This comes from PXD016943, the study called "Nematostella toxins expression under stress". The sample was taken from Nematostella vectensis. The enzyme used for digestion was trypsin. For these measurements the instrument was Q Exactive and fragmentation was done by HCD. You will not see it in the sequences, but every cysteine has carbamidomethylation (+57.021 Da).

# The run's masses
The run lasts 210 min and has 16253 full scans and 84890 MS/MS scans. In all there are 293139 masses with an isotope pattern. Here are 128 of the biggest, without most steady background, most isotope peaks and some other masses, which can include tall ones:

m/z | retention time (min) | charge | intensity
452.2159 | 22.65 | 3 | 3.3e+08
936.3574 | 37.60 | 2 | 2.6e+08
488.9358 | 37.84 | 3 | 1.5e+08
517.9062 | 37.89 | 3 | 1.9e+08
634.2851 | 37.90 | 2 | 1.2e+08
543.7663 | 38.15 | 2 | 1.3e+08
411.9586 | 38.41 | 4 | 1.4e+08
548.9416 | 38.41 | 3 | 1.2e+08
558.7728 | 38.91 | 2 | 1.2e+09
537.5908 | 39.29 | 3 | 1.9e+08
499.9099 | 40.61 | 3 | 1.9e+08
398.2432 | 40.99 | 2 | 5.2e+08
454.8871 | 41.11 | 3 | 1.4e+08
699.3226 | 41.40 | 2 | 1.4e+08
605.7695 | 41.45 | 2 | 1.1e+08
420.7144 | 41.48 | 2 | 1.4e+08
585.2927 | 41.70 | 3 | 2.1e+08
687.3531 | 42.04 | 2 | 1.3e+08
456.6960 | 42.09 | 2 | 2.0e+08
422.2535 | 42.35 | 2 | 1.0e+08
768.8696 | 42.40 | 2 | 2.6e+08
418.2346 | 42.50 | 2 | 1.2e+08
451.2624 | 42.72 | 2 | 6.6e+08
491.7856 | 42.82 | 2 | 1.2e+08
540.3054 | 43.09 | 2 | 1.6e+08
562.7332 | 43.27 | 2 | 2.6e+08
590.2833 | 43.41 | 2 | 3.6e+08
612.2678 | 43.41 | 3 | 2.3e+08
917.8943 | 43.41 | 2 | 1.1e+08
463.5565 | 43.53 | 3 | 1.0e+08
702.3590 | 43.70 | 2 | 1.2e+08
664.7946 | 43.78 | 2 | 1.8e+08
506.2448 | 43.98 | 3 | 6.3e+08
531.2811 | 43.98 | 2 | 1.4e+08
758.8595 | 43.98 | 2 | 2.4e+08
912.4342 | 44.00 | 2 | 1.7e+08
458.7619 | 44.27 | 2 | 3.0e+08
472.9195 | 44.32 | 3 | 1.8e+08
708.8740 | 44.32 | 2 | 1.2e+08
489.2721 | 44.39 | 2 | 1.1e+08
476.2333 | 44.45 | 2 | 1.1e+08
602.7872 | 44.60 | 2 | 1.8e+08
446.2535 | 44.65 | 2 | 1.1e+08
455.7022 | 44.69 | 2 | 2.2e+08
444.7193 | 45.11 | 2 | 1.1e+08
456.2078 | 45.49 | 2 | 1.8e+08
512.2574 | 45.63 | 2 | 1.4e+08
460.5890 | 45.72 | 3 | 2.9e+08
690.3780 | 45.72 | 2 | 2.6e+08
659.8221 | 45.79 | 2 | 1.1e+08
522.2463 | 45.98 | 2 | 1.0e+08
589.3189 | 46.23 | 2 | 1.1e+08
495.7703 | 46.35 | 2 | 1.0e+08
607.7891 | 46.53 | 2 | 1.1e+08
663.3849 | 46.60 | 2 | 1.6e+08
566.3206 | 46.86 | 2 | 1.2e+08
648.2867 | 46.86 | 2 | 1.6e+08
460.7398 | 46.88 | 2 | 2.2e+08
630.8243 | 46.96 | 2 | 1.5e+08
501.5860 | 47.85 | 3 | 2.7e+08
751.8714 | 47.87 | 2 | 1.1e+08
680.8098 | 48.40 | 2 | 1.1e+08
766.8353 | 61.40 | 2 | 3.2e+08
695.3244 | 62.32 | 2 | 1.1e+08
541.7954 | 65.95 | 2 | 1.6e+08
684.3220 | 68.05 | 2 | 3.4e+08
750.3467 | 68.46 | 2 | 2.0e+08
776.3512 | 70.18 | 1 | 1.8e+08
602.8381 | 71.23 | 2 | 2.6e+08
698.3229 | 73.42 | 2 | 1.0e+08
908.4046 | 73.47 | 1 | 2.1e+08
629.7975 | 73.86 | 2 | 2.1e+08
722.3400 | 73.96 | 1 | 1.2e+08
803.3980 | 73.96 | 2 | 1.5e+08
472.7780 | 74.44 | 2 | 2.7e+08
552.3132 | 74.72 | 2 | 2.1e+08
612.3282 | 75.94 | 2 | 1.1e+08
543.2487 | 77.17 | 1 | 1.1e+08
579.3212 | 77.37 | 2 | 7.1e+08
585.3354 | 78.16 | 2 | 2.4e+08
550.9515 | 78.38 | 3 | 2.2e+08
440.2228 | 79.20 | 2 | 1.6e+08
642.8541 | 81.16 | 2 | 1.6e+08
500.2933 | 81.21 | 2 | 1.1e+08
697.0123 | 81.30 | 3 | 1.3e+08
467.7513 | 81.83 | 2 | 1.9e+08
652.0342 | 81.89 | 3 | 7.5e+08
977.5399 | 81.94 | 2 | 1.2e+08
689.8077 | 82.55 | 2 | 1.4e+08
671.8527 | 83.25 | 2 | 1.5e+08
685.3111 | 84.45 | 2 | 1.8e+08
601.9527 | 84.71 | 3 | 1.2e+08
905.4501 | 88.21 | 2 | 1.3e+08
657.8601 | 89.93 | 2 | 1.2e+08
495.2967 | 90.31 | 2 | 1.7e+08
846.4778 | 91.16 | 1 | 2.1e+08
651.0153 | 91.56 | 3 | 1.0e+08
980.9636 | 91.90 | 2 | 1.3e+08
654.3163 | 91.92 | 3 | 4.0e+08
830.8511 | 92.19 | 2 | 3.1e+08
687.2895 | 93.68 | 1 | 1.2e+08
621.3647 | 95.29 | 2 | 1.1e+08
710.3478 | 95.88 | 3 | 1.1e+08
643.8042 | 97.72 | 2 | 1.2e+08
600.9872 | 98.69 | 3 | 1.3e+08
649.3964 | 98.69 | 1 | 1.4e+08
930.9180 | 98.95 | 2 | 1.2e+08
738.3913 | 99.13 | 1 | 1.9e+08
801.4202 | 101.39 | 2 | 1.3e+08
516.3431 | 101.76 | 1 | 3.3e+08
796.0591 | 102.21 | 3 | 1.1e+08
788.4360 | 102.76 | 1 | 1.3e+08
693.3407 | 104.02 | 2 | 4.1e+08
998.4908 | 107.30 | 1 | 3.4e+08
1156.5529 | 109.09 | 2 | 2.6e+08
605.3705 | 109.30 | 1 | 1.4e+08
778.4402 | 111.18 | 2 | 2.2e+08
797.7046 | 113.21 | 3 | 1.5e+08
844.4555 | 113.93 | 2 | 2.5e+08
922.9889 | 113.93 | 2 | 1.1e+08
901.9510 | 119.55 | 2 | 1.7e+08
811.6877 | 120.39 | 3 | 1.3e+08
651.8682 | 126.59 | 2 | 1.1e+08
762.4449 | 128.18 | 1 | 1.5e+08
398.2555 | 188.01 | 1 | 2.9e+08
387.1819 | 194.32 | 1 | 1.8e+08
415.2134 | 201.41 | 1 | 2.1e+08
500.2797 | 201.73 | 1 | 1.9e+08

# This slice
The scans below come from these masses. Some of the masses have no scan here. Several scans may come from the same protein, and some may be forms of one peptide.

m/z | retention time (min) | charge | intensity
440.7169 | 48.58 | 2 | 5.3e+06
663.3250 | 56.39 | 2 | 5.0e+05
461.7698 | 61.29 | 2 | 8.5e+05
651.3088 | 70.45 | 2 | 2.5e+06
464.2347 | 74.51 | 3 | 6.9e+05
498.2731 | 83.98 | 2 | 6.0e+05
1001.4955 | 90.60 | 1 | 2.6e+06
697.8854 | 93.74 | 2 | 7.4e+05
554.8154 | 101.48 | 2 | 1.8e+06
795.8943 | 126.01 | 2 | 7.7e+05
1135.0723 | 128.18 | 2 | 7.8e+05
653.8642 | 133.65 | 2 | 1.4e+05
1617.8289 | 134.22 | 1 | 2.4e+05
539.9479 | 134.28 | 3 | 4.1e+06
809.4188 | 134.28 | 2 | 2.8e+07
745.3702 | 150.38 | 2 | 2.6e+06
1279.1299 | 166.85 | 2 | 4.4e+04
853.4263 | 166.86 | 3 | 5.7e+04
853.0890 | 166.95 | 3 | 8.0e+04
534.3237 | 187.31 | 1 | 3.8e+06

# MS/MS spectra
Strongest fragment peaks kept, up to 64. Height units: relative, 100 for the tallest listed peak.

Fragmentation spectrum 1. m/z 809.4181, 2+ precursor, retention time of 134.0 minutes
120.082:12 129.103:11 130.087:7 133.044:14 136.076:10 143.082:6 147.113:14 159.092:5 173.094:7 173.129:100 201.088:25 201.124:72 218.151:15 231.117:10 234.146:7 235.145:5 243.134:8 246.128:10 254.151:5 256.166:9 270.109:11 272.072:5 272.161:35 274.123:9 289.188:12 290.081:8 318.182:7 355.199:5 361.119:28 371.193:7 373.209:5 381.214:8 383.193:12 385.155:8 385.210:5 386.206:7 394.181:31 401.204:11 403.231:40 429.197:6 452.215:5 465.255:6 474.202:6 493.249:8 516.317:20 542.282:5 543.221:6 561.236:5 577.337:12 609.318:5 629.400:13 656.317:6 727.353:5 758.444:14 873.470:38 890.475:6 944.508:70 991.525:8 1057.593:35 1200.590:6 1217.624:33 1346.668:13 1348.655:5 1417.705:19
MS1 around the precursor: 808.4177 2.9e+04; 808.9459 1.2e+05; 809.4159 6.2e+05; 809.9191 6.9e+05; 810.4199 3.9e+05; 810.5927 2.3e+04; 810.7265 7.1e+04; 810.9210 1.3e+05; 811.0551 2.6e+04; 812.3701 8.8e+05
Fragment matches:
  129.10 y_1-H2O
  130.09 y_1-NH3
  133.04 imm(C(cam))
  143.08 internal AA
  147.11 y_1
  173.09 internal AE-CO
  173.13 a_2
  201.09 internal AE
  201.12 b_2
  218.15 y_2
  243.13 internal EL
  246.13 internal CL-CO
  254.15 b_3-H2O
  272.07 internal EC-H2O
  272.16 b_3
  274.12 internal CL
  289.19 y_3
  290.08 internal EC
  361.12 internal AEC
  373.21 a_4
  383.19 b_4-H2O
  386.21 y_4-NH3
  401.20 b_4
  403.23 y_4
  429.20 internal LADE
  474.20 internal IAEC
  516.32 y_5
  543.22 b_5-H2O
  561.24 b_5
  609.32 y_11++
  629.40 y_6
  727.35 b_7-H2O
  758.44 y_7
  873.47 y_8
  944.51 y_9
  1057.59 y_10
  1200.59 y_11-NH3
  1217.62 y_11
  1346.67 y_12
  1417.71 y_13
Best match: SIAECLADELINAAK (prob. 0.99)

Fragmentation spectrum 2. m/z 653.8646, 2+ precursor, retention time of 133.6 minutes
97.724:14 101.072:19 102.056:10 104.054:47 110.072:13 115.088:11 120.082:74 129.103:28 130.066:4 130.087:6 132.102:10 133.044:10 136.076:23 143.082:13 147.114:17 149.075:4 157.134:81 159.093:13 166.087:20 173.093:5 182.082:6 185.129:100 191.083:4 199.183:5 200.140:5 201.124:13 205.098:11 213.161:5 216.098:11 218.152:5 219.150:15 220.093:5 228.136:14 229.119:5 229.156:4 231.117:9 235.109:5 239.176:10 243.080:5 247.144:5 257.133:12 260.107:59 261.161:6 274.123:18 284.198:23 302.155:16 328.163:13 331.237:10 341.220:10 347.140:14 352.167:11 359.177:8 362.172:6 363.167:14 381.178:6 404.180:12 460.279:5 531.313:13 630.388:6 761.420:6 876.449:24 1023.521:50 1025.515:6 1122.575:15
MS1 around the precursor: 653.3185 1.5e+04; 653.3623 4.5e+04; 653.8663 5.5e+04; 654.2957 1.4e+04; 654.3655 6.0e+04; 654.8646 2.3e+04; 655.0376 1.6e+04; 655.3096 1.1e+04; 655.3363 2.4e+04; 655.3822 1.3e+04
Fragment matches:
  102.06 imm(E)
  104.05 imm(M)
  120.08 imm(F)
  129.10 y_1-H2O
  130.09 y_1-NH3
  147.11 y_1
  157.13 a_2
  185.13 b_2
  200.14 y_2-H2O
  201.12 y_2-NH3
  213.16 internal LV
  218.15 y_2
  219.15 internal VF-CO
  231.12 internal MV
  247.14 internal VF
  284.20 b_3
  302.16 internal MVA
  331.24 y_3
  362.17 internal VFD
  460.28 y_4
  531.31 y_5
  630.39 y_6
  761.42 y_7
  876.45 y_8
  1023.52 y_9
  1122.58 y_10
Best match: ALVFDMVAELAK (prob. 0.99)

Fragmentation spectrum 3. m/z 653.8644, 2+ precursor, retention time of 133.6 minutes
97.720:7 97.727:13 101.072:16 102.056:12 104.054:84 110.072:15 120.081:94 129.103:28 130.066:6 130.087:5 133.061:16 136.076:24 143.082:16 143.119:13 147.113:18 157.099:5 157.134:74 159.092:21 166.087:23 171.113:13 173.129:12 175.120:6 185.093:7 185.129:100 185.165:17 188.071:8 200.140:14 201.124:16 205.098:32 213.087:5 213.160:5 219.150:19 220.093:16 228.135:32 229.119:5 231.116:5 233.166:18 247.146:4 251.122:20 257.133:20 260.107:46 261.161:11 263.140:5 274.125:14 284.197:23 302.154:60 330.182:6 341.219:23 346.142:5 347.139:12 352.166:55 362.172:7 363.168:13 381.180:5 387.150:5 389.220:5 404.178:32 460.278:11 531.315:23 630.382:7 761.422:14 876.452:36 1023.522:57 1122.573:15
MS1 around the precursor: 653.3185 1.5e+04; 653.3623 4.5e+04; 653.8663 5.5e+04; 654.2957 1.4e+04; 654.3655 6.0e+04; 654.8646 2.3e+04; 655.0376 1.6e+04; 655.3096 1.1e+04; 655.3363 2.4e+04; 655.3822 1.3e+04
Same precursor as scan 2 and at about the same time. The peaks in common include scan 2's b_3, y_1, y_4, y_5, y_6, y_7, y_8 and y_9.
Fragment matches:
  102.06 imm(E)
  104.05 imm(M)
  120.08 imm(F)
  129.10 y_1-H2O
  130.09 y_1-NH3
  143.12 internal VA-CO
  147.11 y_1
  157.13 a_2
  171.11 internal VA
  185.13 b_2
  185.17 internal LV-CO
  200.14 y_2-H2O
  201.12 y_2-NH3
  213.16 internal LV
  219.15 internal VF-CO
  231.12 internal MV
  247.15 internal VF
  284.20 b_3
  302.15 internal MVA
  346.14 internal DMV
  362.17 internal VFD
  460.28 y_4
  531.32 y_5
  630.38 y_6
  761.42 y_7
  876.45 y_8
  1023.52 y_9
Best match: ALVFDMVAELAK (prob. 0.99)

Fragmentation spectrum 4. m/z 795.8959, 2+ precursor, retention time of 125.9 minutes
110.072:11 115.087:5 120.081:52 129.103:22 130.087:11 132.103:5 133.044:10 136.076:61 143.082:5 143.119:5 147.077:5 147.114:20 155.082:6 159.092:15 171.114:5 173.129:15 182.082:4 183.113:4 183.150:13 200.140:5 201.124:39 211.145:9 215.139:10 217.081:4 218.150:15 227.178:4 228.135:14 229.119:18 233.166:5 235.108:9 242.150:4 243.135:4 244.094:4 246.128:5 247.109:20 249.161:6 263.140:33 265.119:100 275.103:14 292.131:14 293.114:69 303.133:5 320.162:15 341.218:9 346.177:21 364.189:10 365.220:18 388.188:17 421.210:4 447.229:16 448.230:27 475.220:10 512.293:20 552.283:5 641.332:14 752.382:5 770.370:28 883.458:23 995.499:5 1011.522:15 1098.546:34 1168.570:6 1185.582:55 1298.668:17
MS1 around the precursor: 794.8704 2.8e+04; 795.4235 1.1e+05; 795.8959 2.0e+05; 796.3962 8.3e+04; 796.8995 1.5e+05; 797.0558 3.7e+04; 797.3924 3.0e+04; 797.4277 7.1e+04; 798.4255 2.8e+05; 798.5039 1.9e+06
Fragment matches:
  120.08 imm(F)
  129.10 y_1-H2O
  130.09 y_1-NH3
  136.08 imm(Y)
  147.11 y_1
  200.14 y_2-H2O
  201.12 y_2-NH3
  215.14 internal LE-CO
  218.15 y_2
  242.15 internal QL
  243.14 internal LE
  265.12 a_2
  275.10 b_2-H2O
  293.11 b_2
  303.13 internal SSQ
  346.18 internal YLS-H2O
  364.19 internal YLS
  365.22 y_3
  388.19 b_3-H2O
  475.22 b_4-H2O
  512.29 y_4
  641.33 y_5
  770.37 y_6
  883.46 y_7
  1011.52 y_8
  1098.55 y_9
  1168.57 y_10-NH3
  1185.58 y_10
  1298.67 y_11
Best match: EYLSSQLEEFFAK (prob. 0.99)

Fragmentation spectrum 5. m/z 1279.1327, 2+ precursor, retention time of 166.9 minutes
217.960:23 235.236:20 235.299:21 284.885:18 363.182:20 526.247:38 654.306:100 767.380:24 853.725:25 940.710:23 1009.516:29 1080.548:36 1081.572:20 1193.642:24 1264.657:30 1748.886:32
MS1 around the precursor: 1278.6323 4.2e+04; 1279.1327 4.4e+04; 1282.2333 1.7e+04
Fragment matches:
  363.18 y_3
  526.25 y_4
  654.31 y_6
  767.38 y_7
  1009.52 y_9
  1080.55 y_10
  1193.64 y_11
  1264.66 y_12
  1748.89 y_16
Best match: AEEYTDVNELQALAELLGAYGMR selected as M+1 (prob. 0.90)

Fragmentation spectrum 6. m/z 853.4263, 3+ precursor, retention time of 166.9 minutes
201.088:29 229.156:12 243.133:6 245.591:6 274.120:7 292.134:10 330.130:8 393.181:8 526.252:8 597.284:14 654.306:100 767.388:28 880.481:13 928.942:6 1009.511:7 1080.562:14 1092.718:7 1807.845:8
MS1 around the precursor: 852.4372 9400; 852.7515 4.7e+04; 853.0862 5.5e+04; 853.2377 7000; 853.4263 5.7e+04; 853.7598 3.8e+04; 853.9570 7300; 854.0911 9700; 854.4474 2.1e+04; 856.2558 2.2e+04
Fragment matches:
  201.09 b_2
  243.13 internal EL
  330.13 b_3
  526.25 y_4
  597.28 y_5
  654.31 y_6
  767.39 y_7
  880.48 y_8
  1009.51 y_9
  1080.56 y_10
Best match: AEEYTDVNELQALAELLGAYGMR selected as M+2 (prob. 0.90)

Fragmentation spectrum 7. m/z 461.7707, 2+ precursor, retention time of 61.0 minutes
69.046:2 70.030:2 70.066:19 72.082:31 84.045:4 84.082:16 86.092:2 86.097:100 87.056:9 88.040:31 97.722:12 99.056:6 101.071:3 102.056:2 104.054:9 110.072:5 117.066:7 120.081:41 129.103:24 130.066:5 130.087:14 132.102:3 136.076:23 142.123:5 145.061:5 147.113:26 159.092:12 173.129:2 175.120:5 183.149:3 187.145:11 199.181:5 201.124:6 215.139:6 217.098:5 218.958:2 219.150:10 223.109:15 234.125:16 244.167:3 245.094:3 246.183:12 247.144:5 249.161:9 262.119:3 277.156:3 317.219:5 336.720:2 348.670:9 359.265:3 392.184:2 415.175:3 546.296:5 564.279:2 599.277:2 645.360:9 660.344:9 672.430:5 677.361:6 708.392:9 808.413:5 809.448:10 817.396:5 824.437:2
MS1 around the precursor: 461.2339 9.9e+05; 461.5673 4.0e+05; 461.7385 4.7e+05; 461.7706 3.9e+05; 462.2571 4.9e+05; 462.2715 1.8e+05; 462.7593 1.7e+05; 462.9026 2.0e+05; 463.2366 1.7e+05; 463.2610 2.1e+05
Fragment matches:
  72.08 imm(V)
  84.08 imm(K-NH3)
  86.10 imm(L/I)
  88.04 imm(D)
  129.10 y_1-H2O
  130.09 y_1-NH3
  136.08 imm(Y)
  147.11 y_1
  187.15 a_2
  215.14 b_2
  246.18 y_2
  317.22 y_3
  392.18 internal DYI
  677.36 b_6
  708.39 y_6
  809.45 y_7
Best match: LTDYIAVK (prob. 0.98)

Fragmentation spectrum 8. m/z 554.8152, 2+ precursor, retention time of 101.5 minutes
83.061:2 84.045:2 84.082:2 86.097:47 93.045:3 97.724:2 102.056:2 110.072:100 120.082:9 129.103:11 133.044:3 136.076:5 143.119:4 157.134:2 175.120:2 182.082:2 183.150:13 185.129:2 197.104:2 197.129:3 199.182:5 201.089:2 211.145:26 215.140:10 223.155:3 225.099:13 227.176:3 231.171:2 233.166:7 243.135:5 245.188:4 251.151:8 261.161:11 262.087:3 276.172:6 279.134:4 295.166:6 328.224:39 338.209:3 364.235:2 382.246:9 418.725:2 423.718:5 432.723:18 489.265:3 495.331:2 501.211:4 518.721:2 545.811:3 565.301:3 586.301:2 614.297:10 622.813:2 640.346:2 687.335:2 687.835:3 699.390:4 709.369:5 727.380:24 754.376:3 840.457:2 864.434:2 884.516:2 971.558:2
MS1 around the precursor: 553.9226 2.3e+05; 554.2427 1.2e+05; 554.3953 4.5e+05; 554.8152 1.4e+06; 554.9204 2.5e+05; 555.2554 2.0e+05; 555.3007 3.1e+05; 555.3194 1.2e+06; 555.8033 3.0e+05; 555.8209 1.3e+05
Fragment matches:
  84.05 imm(E-H2O)
  86.10 imm(L/I)
  102.06 imm(E)
  110.07 imm(H)
  120.08 imm(F)
  197.10 a_2
  215.14 internal EI-CO
  223.16 internal IH-CO
  225.10 b_2
  227.18 y_2-H2O
  243.14 internal EI
  245.19 y_2
  251.15 internal IH
  364.24 y_3-H2O
  382.25 y_3
  423.72 b_7-H2O++
  432.72 b_7++
  489.27 b_8++
  495.33 y_4
  501.21 b_4
  545.81 precursor-H2O++
  586.30 a_5
  614.30 b_5
  709.37 b_6-H2O
  727.38 b_6
  864.43 b_7
  971.56 y_8
Best match: HSFEIIHLL (prob. 0.99)

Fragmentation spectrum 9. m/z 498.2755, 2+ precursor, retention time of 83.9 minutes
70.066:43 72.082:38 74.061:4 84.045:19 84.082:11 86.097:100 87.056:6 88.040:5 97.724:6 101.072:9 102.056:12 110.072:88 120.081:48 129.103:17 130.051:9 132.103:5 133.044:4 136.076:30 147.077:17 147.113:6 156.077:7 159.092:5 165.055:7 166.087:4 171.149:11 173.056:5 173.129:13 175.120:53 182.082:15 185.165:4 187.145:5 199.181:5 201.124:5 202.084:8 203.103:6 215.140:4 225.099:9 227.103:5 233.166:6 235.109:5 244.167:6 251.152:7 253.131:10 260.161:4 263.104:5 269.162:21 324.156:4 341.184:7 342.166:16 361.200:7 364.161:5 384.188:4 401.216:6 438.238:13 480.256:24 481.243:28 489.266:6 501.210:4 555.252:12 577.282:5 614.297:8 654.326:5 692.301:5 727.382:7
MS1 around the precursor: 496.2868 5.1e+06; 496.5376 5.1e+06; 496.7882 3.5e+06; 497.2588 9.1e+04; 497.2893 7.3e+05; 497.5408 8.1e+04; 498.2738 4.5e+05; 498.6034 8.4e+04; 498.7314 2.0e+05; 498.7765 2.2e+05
Against scan 8, the neutral mass is about 113.08 Da lighter. Recurring here: scan 8's b_2, b_4, b_5 and b_6. Moved by the same mass: scan 8's y_3 to 269.16 (y_2 here).
Fragment matches:
  84.05 imm(E-H2O)
  86.10 imm(L/I)
  102.06 imm(E)
  110.07 imm(H)
  120.08 imm(F)
  132.10 y_1
  225.10 b_2
  251.15 y_2-H2O
  269.16 y_2
  489.27 precursor-H2O++
  501.21 b_4
  614.30 b_5
  727.38 b_6
Best match: HSFEIIHL (prob. 0.50)

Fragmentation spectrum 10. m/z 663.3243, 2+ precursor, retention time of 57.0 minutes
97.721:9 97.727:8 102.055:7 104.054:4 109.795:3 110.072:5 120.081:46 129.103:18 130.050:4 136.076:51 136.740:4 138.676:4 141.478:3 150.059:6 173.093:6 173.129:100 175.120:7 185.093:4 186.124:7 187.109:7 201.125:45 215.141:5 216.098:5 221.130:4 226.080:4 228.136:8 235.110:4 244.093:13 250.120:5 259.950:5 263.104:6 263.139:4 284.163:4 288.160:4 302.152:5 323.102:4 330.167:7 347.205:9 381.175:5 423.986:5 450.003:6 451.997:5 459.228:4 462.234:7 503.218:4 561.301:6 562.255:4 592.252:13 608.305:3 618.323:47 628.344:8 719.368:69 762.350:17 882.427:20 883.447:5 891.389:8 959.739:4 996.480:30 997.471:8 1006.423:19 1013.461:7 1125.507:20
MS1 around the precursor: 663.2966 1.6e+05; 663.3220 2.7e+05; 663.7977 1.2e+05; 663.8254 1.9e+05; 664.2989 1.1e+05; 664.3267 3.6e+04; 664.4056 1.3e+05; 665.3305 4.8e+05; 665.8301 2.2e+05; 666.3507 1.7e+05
Fragment matches:
  102.06 imm(E)
  136.08 imm(Y)
  173.09 internal TA
  173.13 a_2
  175.12 y_1
  201.13 b_2
  216.10 internal EN-CO
  244.09 internal EN
  330.17 b_3
  347.21 y_3
  462.23 y_4
  561.30 y_5
  618.32 y_6
  719.37 y_7
  882.43 y_8
  996.48 y_9
  1125.51 y_10
Best match: SLENYTGVDTAR (prob. 0.99)

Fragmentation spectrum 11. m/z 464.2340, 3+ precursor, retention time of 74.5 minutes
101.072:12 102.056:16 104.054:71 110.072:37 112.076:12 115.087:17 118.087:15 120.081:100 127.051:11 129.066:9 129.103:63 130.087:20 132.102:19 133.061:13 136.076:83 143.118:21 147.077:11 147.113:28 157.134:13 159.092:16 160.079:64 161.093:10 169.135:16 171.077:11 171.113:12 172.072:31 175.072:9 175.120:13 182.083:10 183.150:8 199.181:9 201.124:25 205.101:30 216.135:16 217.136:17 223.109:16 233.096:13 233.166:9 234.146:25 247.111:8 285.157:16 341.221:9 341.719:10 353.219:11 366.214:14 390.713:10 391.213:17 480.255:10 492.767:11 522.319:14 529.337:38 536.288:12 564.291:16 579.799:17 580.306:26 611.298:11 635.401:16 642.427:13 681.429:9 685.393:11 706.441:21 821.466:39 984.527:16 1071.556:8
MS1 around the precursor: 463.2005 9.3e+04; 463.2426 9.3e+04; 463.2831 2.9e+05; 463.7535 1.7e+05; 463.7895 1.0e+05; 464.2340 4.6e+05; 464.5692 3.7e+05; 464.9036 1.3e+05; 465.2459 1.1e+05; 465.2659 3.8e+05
Fragment matches:
  102.06 imm(E)
  129.10 y_1-H2O
  130.09 y_1-NH3
  143.12 a_2
  147.11 y_1
  161.09 y_3++
  171.11 b_2
  216.14 y_2-H2O
  234.15 y_2
  366.21 b_4-H2O
Best match: GIVNADEKADGSSK (prob. 0.40)

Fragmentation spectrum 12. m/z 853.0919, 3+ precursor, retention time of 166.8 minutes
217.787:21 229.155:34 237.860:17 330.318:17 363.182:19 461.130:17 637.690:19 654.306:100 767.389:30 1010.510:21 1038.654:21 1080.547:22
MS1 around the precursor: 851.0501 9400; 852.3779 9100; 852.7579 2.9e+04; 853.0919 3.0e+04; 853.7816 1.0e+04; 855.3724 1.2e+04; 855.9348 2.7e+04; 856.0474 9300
Fragment matches:
  363.18 y_3
  654.31 y_6
  767.39 y_7
  1080.55 y_10
Best match: AEEYTDVNELQALAELLGAYGMR selected as M+1 (prob. 0.60)

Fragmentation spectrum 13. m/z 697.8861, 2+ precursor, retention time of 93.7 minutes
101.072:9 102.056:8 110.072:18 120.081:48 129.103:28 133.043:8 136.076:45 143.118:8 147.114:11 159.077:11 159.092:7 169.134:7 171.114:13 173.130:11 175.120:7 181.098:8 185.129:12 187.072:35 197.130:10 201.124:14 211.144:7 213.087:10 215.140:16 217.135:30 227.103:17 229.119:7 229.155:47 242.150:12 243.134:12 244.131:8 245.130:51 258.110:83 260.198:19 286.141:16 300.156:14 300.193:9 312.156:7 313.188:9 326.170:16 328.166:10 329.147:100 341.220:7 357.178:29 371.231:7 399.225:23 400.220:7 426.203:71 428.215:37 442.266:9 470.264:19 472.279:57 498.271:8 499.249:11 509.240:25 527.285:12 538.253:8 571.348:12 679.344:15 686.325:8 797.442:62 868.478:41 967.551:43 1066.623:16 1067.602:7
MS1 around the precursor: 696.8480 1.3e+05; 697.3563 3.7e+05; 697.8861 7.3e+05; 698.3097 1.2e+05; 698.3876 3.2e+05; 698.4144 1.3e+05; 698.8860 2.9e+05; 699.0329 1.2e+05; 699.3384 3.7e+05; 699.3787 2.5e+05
Fragment matches:
  102.06 imm(E)
  129.10 y_1-H2O
  143.12 internal AV-CO
  147.11 y_1
  159.08 a_2
  169.13 internal VP-CO
  171.11 internal AV
  187.07 b_2
  197.13 internal VP
  201.12 internal EV-CO
  213.09 internal PD
  227.10 internal PE
  229.12 internal EV
  242.15 internal AAV
  258.11 b_3
  260.20 y_2
  312.16 internal VPD
  313.19 internal AAAV
  326.17 internal PEV
  329.15 b_4
  341.22 internal AAVV
  399.23 y_7++
  400.22 a_5
  428.22 b_5
  472.28 y_4
  527.29 b_6
  538.25 internal PEVPD
  571.35 y_5
  797.44 y_7
  868.48 y_8
  967.55 y_9
  1066.62 y_10
Best match: DAAAVVAPEVPDIK (prob. 0.99)

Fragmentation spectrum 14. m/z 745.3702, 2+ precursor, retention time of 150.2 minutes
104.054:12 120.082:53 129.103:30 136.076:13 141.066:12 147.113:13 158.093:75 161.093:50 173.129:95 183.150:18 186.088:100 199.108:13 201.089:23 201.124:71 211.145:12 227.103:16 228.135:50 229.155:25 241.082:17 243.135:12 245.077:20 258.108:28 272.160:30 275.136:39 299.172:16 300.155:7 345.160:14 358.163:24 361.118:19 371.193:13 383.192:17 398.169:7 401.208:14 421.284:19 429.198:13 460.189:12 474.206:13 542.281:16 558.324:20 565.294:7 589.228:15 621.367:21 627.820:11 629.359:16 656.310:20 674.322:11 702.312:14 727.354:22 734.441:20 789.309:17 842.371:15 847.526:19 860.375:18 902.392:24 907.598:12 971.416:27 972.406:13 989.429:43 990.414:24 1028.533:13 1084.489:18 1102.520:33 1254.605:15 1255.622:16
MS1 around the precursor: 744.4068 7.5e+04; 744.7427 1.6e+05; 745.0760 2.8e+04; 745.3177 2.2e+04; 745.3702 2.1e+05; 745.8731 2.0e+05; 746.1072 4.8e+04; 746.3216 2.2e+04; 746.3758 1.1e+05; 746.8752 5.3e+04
Against scan 1, the neutral mass is about 128.10 Da lighter. Shared peaks include that scan's b_2, b_3 and b_4. Shifted by that mass: scan 1's y_3 to 161.09 (y_2 here), y_4 to 275.14 (y_3 here).
Fragment matches:
  161.09 y_2
  173.13 a_2
  201.12 b_2
  258.11 y_3-NH3
  272.16 b_3
  275.14 y_3
  299.17 internal INA
  300.16 internal LAD
  345.16 internal CLA
  358.16 internal DEL
  361.12 internal AEC
  371.19 y_4-NH3
  383.19 b_4-H2O
  401.21 b_4
  429.20 internal LADE
  460.19 internal CLAD
  474.21 internal IAEC
  656.31 b_6-H2O
  674.32 b_6
  727.35 b_7-H2O
  842.37 b_8-H2O
  860.38 b_8
  971.42 b_9-H2O
  989.43 b_9
  1084.49 b_10-H2O
  1102.52 b_10
Best match: SIAECLADELINAA (prob. 0.99)

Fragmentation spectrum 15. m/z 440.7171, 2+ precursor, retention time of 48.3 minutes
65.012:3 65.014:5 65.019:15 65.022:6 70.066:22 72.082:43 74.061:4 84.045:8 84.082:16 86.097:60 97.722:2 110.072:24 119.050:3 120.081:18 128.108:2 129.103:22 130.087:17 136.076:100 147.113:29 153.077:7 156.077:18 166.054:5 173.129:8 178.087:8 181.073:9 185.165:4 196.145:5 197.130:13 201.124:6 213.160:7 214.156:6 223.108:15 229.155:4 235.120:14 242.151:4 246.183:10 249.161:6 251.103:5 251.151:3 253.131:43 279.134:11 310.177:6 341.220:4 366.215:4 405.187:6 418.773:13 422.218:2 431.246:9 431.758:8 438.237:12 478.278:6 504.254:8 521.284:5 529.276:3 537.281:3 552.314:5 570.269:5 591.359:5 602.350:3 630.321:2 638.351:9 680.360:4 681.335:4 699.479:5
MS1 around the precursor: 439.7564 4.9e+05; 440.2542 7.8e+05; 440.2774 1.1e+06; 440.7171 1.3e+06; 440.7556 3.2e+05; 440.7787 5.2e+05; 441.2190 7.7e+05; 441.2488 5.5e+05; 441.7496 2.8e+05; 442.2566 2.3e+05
Fragment matches:
  70.07 imm(P)
  74.06 imm(T)
  86.10 imm(L/I)
  110.07 imm(H)
  136.08 imm(Y)
  156.08 y_1
  223.11 a_2
  235.12 y_2-H2O
  251.10 b_2
  253.13 y_2
  366.22 y_3
  529.28 y_4
  630.32 y_5
Best match: YSTYLPH (prob. 0.70)

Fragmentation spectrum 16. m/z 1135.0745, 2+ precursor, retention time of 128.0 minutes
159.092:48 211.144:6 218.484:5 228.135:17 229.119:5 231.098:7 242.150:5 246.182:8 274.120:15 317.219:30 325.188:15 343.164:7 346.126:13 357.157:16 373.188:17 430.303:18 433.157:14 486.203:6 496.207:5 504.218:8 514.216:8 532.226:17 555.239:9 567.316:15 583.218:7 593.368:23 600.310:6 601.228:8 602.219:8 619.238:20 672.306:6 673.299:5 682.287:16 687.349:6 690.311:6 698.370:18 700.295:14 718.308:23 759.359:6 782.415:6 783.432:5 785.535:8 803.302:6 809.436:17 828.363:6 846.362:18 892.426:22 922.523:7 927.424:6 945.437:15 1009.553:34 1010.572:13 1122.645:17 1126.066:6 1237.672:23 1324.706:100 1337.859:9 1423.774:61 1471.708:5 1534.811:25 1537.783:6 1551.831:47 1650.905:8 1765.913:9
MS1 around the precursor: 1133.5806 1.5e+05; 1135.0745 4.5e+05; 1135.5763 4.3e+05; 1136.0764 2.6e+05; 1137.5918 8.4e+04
Against scan 7, this peptide measures about 1346.61 Da heavier. Recurring here: scan 7's y_2, y_3 and y_7.
Fragment matches:
  159.09 imm(W)
  228.14 internal VQ
  229.12 internal DI
  231.10 internal TE
  246.18 y_2
  274.12 b_2
  317.22 y_3
  343.16 internal DVQ
  346.13 internal TED
  357.16 b_3-H2O
  430.30 y_4
  433.16 internal STED
  486.20 b_4-H2O
  504.22 b_4
  593.37 y_5
  601.23 b_5-H2O
  619.24 b_5
  690.31 a_6
  700.30 b_6-H2O
  718.31 b_6
  809.44 y_7
  828.36 b_7-H2O
  846.36 b_7
  922.52 y_8
  927.42 b_8-H2O
  945.44 b_8
  1009.55 y_9
  1122.65 y_10
  1126.07 precursor-H2O++
  1237.67 y_11
  1324.71 y_12
  1423.77 y_13
  1534.81 y_14-NH3
  1551.83 y_14
  1650.91 y_15
  1765.91 y_16
Best match: WSTEDVQVSDISLTDYIAVK (prob. 0.95); else SWTEDVQVSDISLTDYIAVK (prob. 0.05)
The order of two neighbouring residues is in doubt.

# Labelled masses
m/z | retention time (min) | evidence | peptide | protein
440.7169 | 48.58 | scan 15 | YSTYLPH (uncertain) | Small ribosomal subunit protein uS7 domain-containing protein (A7RMZ3), if the peptide is right
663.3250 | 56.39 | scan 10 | SLENYTGVDTAR | napA
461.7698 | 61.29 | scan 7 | LTDYIAVK | Small ribosomal subunit protein uS7 domain-containing protein (A7RMZ3)
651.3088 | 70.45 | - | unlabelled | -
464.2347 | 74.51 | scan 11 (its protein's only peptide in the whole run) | GIVNADEKADGSSK (only a guess) | Uncharacterized protein (A7RF49), if the peptide is right (rests on one peptide)
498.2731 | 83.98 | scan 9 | HSFEIIHL (uncertain) | Small ribosomal subunit protein uS7 domain-containing protein (A7RMZ3), if the peptide is right
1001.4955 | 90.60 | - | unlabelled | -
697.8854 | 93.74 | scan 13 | DAAAVVAPEVPDIK | Small ribosomal subunit protein uS7 domain-containing protein (A7RMZ3)
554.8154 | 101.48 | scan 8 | HSFEIIHLL | Small ribosomal subunit protein uS7 domain-containing protein (A7RMZ3)
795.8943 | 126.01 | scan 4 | EYLSSQLEEFFAK | napA
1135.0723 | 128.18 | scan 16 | WSTEDVQVSDISLTDYIAVK | Small ribosomal subunit protein uS7 domain-containing protein (A7RMZ3)
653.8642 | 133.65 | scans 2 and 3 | ALVFDMVAELAK | Uncharacterized protein (A7RI49)
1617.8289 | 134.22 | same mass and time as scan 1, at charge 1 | SIAECLADELINAAK | Small ribosomal subunit protein uS7 domain-containing protein (A7RMZ3)
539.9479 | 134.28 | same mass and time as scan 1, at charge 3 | SIAECLADELINAAK | Small ribosomal subunit protein uS7 domain-containing protein (A7RMZ3)
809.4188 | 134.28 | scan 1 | SIAECLADELINAAK | Small ribosomal subunit protein uS7 domain-containing protein (A7RMZ3)
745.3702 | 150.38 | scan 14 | SIAECLADELINAA | Small ribosomal subunit protein uS7 domain-containing protein (A7RMZ3)
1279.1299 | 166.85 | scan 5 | AEEYTDVNELQALAELLGAYGMR selected as M+1 | napA
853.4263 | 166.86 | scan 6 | AEEYTDVNELQALAELLGAYGMR selected as M+2 | napA
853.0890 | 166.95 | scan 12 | AEEYTDVNELQALAELLGAYGMR selected as M+1 (uncertain) | napA, if the peptide is right
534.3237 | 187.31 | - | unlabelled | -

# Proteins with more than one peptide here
- Scans 1, 7, 8, 13, 14 and 16: 6 peptides of Small ribosomal subunit protein uS7 domain-containing protein (NEMVEDRAFT_v1g160743, A7RMZ3). These scans cover residues 10-23, 28-47, 100-108 and 173-187 of its 209 residues. Scans 9 and 15 may belong here too.
- Scans 4, 5, 6 and 10: 3 peptides of Nck-associated protein 1 homolog (napA, A7RU46). These scans cover residues 706-718, 752-763 and 824-846 of its 1120 residues. Scan 12 may belong here too.